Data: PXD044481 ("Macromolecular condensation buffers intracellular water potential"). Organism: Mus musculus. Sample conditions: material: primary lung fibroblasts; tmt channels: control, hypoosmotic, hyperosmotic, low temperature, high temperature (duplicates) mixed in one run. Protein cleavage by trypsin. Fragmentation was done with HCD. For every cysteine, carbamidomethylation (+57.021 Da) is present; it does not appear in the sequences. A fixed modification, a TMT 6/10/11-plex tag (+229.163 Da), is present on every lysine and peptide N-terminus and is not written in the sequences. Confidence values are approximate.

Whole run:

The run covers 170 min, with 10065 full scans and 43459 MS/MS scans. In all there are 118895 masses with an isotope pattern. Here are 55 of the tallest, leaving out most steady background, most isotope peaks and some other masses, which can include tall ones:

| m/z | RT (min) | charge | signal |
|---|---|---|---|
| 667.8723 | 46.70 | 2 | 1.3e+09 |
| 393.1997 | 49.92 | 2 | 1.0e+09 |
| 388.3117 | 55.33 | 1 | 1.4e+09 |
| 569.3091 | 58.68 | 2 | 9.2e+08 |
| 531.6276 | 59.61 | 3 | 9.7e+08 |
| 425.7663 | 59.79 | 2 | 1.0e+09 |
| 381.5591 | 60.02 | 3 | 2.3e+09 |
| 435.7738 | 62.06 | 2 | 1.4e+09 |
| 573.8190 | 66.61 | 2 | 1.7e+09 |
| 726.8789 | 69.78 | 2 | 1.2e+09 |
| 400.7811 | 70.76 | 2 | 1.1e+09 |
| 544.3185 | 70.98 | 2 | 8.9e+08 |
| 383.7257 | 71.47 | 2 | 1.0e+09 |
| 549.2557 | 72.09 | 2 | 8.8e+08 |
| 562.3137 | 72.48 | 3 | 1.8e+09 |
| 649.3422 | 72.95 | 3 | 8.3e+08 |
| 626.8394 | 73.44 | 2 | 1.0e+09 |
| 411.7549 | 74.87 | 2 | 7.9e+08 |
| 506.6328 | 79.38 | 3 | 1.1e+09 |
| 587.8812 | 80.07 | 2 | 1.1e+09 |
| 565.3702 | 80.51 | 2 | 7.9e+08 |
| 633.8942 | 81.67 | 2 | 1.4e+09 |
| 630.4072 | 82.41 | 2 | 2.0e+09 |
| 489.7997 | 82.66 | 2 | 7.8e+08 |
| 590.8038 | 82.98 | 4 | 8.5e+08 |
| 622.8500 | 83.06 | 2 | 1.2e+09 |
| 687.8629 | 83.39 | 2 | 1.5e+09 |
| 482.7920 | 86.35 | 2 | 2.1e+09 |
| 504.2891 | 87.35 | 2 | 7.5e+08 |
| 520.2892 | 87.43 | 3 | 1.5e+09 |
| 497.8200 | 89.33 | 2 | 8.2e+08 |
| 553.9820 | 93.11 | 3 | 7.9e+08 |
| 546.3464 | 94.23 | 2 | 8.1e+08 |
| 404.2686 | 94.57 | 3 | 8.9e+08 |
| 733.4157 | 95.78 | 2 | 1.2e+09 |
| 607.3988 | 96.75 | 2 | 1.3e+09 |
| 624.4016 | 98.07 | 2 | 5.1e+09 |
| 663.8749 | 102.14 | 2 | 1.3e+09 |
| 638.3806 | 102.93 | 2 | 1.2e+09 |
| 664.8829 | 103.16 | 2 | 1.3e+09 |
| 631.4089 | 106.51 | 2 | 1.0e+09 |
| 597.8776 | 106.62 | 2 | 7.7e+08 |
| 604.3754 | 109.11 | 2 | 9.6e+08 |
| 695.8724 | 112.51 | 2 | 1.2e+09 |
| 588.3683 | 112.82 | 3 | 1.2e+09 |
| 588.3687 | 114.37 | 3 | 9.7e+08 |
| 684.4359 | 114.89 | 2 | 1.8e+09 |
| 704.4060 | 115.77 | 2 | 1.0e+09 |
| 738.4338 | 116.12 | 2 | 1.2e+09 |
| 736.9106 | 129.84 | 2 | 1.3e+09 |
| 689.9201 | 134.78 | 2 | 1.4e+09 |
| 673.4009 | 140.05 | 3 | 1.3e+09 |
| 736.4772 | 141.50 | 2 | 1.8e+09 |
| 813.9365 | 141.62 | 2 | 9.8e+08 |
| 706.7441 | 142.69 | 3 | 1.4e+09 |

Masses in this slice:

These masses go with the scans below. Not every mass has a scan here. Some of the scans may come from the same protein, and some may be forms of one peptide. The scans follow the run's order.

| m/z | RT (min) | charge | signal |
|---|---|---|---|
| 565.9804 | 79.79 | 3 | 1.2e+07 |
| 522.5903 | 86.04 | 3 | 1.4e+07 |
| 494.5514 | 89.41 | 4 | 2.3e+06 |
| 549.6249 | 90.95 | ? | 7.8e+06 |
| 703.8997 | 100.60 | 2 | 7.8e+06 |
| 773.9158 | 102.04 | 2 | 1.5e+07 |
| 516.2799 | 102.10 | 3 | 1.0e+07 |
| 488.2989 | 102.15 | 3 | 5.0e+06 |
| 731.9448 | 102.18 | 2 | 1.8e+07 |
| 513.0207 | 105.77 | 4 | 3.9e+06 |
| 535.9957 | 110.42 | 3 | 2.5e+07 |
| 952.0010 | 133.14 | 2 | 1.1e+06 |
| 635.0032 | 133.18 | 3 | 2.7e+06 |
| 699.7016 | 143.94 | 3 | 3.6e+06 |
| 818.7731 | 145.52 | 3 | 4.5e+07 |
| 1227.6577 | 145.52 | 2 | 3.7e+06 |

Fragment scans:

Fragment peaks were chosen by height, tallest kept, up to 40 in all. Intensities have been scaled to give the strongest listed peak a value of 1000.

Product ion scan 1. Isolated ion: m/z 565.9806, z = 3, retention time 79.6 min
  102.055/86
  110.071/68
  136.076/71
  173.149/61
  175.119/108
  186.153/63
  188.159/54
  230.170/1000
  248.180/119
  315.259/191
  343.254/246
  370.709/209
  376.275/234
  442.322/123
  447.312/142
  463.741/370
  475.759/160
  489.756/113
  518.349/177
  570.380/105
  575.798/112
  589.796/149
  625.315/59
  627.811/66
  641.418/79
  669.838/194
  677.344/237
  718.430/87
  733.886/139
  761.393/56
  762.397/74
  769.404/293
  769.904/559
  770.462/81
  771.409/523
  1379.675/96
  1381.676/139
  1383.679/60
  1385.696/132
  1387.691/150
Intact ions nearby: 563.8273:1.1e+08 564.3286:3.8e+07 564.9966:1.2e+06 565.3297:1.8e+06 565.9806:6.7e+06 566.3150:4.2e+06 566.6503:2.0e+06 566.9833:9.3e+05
Candidate: IVQAEGEAEAAK, carrying a sodium ion in place of a proton (+21.982 Da) at an undetermined site - 0.90
Protein: Prohibitin-2 (Phb2, O35129)
Assigned peaks:
102.06	E immonium
230.17	intact tag
315.26	a1
343.25	b1
376.28	y1
442.32	b2
447.31	y2
463.74	y7^2+
518.35	y3
570.38	b3
627.81	y10^2+
641.42	b4
677.34	y11^2+
718.43	y5
770.46	b5

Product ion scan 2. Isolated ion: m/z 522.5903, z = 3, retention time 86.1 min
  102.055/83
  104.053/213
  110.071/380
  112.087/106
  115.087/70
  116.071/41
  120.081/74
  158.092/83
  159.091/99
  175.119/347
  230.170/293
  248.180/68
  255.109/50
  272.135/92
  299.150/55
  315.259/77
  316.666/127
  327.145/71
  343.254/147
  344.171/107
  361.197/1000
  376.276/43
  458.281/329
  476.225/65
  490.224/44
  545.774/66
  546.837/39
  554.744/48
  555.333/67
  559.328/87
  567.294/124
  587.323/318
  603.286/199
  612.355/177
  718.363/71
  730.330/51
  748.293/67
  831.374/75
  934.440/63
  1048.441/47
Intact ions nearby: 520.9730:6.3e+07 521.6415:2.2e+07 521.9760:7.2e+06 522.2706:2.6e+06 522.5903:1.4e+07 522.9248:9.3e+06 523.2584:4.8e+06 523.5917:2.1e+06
Candidate: LDEMTDRDWR - 0.99
Protein: Probable ATP-dependent RNA helicase DDX23 (Ddx23, D3Z0M9)
Assigned peaks:
102.06	E immonium
104.05	M immonium
112.09	R-17 immonium
158.09	y1-17
159.09	W immonium
175.12	y1
230.17	intact tag
272.14	int(DR)
315.26	a1
316.67	y4^2+
343.25	b1
344.17	y2-17
361.20	y2
458.28	b2
476.23	y3
490.22	y7^2+
545.77	b7^2+
554.74	y8^2+
559.33	a3
587.32	b3
603.29	b8^2+
718.36	b4
730.33	y5-17
831.37	y6-17
934.44	b6

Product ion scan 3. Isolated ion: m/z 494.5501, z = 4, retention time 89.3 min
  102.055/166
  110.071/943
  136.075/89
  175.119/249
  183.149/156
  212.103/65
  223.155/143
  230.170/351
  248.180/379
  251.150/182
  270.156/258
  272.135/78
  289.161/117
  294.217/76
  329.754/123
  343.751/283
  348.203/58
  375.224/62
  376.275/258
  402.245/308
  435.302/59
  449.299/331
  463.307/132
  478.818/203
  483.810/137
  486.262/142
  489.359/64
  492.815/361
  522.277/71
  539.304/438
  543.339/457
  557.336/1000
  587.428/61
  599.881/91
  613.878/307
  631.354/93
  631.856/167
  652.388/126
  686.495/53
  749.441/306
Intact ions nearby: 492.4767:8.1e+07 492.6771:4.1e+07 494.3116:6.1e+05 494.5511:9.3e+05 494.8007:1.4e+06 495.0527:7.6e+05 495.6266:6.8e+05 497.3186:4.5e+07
Candidate: KVPNSELPIHINR - 0.99
Protein: tRNA (carboxymethyluridine(34)-5-O)-methyltransferase ALKBH8 (Alkbh8, Q80Y20)
Assigned peaks:
102.06	E immonium
110.07	H immonium
175.12	y1
212.10	int(PN)
223.16	int(IH-28)
230.17	intact tag
251.15	int(IH)
270.16	y4^2+
272.14	y2-17
289.16	y2
294.22	b1^2+
343.75	b2^2+
348.20	int(PIH)
375.22	y6^2+
402.25	y3
449.30	b4^2+
483.81	b5-18^2+
492.82	b5^2+
522.28	y4-17
539.30	y4
557.34	b6^2+
587.43	b1
613.88	b7^2+
652.39	y5
686.50	b2
749.44	y6

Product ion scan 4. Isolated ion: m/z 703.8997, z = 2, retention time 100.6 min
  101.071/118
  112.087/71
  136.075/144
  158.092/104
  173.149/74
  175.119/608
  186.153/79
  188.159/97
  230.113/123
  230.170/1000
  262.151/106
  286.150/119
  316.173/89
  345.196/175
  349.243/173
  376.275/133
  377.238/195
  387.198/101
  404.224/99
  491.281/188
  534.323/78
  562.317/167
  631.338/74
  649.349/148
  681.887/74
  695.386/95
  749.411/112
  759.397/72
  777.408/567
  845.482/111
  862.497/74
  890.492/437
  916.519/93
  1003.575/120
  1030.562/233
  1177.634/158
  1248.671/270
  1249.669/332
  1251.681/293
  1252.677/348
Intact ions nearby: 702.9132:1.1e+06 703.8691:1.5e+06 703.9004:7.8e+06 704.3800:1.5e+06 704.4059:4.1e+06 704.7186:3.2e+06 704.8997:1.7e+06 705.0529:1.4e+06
Candidate: FNASQLITQR - 0.99
Protein: Prohibitin-2 (Phb2, O35129)
Assigned peaks:
101.07	Q immonium
112.09	R-17 immonium
158.09	y1-17
175.12	y1
230.11	int(TQ)
230.17	intact tag
286.15	y2-17
349.24	a1
377.24	b1
387.20	y3-17
404.22	y3
491.28	b2
534.32	a3
562.32	b3
631.34	b4-18
649.35	b4
695.39	parent-17^2+
749.41	a5
759.40	b5-18
777.41	b5
845.48	y7
862.50	a6
890.49	b6
916.52	y8
1003.58	b7
1030.56	y9

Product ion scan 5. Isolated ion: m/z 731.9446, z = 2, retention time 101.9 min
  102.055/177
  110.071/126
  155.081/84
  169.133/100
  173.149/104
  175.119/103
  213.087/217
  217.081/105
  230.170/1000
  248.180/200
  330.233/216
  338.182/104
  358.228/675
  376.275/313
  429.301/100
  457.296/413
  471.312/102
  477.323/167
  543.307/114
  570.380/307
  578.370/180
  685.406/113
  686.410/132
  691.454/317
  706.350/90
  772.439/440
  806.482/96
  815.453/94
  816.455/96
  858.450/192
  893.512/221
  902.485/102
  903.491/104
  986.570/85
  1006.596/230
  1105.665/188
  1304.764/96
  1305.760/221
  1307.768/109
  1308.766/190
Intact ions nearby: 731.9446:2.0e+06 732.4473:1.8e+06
Candidate: QVLSDLTTK - 0.99
Protein: Ufm1-specific protease 2 (Ufsp2, Q99K23)
Assigned peaks:
230.17	intact tag
330.23	a1
358.23	b1
376.28	y1
429.30	a2
457.30	b2
477.32	y2
570.38	b3
578.37	y3
691.45	y4
772.44	b5
806.48	y5
893.51	y6
986.57	b7
1006.60	y7
1105.67	y8

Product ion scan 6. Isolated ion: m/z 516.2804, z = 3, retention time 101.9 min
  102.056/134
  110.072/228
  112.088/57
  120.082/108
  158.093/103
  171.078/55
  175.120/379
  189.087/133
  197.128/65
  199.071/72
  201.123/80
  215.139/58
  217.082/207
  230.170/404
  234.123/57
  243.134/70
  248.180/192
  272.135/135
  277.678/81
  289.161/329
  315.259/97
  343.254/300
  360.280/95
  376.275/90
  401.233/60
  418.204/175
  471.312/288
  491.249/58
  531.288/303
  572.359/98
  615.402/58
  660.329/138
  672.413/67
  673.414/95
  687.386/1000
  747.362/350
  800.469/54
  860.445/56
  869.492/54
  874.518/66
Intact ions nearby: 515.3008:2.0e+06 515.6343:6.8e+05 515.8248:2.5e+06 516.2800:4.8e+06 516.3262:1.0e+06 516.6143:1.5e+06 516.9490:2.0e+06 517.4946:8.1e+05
Candidate: LQTDISELENR - 0.99
Protein: Leucine zipper transcription factor-like protein 1 (Lztfl1, Q9JHQ5)
Assigned peaks:
102.06	E immonium
112.09	R-17 immonium
158.09	y1-17
175.12	y1
189.09	int(TD-28)
199.07	int(TD-18)
201.12	int(IS)
215.14	int(EL-28)
217.08	int(TD)
230.17	intact tag
243.13	int(EL)
272.14	y2-17
289.16	y2
315.26	a1
343.25	b1
418.20	y3
471.31	b2
531.29	y4
572.36	b3
660.33	y5
687.39	b4
747.36	y6
800.47	b5
860.45	y7
869.49	b6-18

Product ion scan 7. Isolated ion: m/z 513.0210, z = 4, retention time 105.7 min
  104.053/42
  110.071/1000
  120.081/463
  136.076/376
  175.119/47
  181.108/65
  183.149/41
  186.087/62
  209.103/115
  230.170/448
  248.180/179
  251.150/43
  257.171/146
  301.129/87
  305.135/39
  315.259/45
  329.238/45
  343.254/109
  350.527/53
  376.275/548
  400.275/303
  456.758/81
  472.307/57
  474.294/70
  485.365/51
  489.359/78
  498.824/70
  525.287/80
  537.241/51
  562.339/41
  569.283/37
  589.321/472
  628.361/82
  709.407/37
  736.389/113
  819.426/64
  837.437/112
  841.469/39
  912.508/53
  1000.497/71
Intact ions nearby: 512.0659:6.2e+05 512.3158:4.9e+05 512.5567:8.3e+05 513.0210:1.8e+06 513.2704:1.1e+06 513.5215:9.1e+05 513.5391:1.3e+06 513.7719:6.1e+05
Candidate: LMDFTYHANVDHK - 0.99
Protein: C3H1-type domain-containing protein (Zc3h7a, Q3UBH9)
Assigned peaks:
104.05	M immonium
110.07	H immonium
120.08	F immonium
136.08	Y immonium
181.11	int(HA-28)
186.09	int(AN)
209.10	int(HA)
230.17	intact tag
257.17	y2^2+
301.13	int(YH)
315.26	a1
343.25	b1
350.53	y7^3+
376.28	y1
456.76	y6^2+
474.29	b2
525.29	y7^2+
569.28	b7^2+
589.32	b3
628.36	y3
736.39	b4
819.43	b5-18
837.44	b5
841.47	y5
912.51	y6
1000.50	b6

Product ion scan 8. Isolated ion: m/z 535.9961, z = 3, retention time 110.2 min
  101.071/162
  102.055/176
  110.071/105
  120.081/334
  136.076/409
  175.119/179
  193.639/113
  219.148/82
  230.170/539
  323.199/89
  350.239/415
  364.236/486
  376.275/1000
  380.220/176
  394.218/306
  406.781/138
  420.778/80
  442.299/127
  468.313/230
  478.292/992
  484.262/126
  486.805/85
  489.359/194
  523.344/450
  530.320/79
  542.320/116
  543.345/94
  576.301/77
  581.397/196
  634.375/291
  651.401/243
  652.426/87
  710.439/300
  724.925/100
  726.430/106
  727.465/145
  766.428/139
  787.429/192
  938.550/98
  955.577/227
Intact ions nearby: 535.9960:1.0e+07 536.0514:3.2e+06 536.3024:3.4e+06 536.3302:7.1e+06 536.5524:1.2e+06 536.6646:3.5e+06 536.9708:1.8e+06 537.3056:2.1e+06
Candidate: RVLELDQFK - 0.99
Protein: X-ray repair cross-complementing protein 6 (Xrcc6, P23475)
Assigned peaks:
101.07	Q immonium
102.06	E immonium
120.08	F immonium
193.64	b1^2+
230.17	intact tag
364.24	b4^2+
376.28	y1
420.78	b5^2+
468.31	b2-17
478.29	b6^2+
523.34	y2
530.32	parent-17^3+
542.32	b7^2+
581.40	b3-17
634.38	y3-17
651.40	y3
710.44	b4-17
727.47	b4
766.43	y4
938.55	b6-17
955.58	b6

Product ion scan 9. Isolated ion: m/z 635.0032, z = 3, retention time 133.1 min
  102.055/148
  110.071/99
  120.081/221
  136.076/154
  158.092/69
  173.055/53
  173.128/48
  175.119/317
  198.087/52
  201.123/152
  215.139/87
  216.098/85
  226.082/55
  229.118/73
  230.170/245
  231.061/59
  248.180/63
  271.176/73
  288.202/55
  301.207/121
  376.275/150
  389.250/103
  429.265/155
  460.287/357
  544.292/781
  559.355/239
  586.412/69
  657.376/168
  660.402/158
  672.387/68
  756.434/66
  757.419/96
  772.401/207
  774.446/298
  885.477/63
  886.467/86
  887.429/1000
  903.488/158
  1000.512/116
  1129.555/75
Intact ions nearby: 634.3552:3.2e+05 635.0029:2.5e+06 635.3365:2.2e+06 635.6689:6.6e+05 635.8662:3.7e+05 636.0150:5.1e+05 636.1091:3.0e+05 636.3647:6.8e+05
Candidate: AQDLDDLENTVATLR - 0.99
Protein: Leucine zipper transcription factor-like protein 1 (Lztfl1, Q9JHQ5)
Assigned peaks:
102.06	E immonium
158.09	y1-17
173.13	int(TV-28)
175.12	y1
198.09	int(NT-18)
201.12	int(TV)
215.14	int(TL)
216.10	int(NT)
229.12	int(DL)
230.17	intact tag
231.06	int(DD)
271.18	y2-17
288.20	y2
301.21	b1
389.25	y3
429.27	b2
460.29	y4
544.29	b3
559.36	y5
657.38	b4
660.40	y6
756.43	y7-18
757.42	y7-17
772.40	b5
774.45	y7
885.48	y8-18
886.47	y8-17
887.43	b6
903.49	y8
1000.51	b7
1129.56	b8

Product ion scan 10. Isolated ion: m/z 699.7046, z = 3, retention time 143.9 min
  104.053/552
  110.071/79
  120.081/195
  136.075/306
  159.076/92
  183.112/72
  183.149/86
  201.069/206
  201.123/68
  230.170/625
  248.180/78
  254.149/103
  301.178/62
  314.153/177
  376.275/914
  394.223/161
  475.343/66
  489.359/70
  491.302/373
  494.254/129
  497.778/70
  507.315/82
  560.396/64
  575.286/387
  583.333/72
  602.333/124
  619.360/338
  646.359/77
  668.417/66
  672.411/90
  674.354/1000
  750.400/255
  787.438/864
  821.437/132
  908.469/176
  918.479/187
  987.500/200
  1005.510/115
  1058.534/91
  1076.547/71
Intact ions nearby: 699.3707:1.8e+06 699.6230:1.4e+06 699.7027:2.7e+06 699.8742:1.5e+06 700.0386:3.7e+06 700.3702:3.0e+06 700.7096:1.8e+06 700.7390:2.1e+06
Candidate: DTEVLMSALSAMQDK - 0.99
Protein: Macoilin (Maco1, Q7TQE6)
Assigned peaks:
104.05	M immonium
159.08	int(SA)
183.11	int(LS-18)
201.12	int(LS)
230.17	intact tag
301.18	y3-18^2+
376.28	y1
491.30	y2
575.29	b3
602.33	y3-17
619.36	y3
646.36	a4
674.35	b4
750.40	y4
787.44	b5
821.44	y5
908.47	y6
918.48	b6
987.50	b7-18
1005.51	b7
1058.53	b8-18
1076.55	b8

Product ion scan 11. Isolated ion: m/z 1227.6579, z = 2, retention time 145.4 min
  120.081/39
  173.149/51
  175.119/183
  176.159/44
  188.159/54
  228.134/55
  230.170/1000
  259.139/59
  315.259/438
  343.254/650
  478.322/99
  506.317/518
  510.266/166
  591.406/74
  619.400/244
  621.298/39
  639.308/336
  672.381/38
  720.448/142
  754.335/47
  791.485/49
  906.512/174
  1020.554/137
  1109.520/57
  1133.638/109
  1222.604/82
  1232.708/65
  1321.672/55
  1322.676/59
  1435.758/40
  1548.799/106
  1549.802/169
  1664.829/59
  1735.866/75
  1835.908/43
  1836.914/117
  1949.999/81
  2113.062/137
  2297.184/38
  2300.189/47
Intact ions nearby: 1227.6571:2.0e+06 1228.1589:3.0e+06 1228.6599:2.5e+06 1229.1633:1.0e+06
Candidate: IYLTADNLVLNLQDESFTR - 0.99
Protein: Prohibitin-2 (Phb2, O35129)
Assigned peaks:
120.08	F immonium
175.12	y1
228.13	int(NL)
230.17	intact tag
259.14	y2-17
315.26	a1
343.25	b1
478.32	a2
506.32	b2
510.27	y4
591.41	a3
619.40	b3
621.30	y5-18
639.31	y5
720.45	b4
754.34	y6
791.49	b5
906.51	b6
1020.55	b7
1109.52	y9
1133.64	b8
1222.60	y10
1232.71	b9
1321.67	y11
1322.68	y11 iso1
1548.80	y13
1549.80	y13 iso1
1835.91	y16

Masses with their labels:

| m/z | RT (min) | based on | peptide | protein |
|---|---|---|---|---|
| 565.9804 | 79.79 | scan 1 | IVQAEGEAEAAK plus a sodium ion in place of a proton (+21.982 Da), site not determined | Phb2 |
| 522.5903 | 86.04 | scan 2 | LDEMTDRDWR | Ddx23 |
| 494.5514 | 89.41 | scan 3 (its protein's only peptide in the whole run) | KVPNSELPIHINR | Alkbh8 (rests on one peptide) |
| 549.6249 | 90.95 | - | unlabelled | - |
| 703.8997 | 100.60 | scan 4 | FNASQLITQR | Phb2 |
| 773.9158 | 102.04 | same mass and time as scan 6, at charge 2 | LQTDISELENR | Lztfl1 |
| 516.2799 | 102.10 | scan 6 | LQTDISELENR | Lztfl1 |
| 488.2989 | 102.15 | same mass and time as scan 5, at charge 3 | QVLSDLTTK | Ufsp2 |
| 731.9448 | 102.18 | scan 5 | QVLSDLTTK | Ufsp2 |
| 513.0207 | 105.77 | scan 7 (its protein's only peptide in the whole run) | LMDFTYHANVDHK | Zc3h7a (rests on one peptide) |
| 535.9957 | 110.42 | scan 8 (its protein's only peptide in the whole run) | RVLELDQFK | Xrcc6 (rests on one peptide) |
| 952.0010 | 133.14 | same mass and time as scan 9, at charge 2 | AQDLDDLENTVATLR | Lztfl1 |
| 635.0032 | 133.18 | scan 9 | AQDLDDLENTVATLR | Lztfl1 |
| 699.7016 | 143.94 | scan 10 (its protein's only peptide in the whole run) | DTEVLMSALSAMQDK | Maco1 (rests on one peptide) |
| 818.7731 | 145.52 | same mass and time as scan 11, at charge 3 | IYLTADNLVLNLQDESFTR | Phb2 |
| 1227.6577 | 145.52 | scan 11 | IYLTADNLVLNLQDESFTR | Phb2 |

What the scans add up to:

- Scans 1, 4 and 11: 3 peptides of Prohibitin-2 (Phb2, O35129). These scans cover residues 148-157, 225-236 and 271-289 of its 299 residues.
- Scans 6 and 9: 2 peptides of Leucine zipper transcription factor-like protein 1 (Lztfl1, Q9JHQ5). These scans cover residues 98-108 and 205-219 of its 299 residues.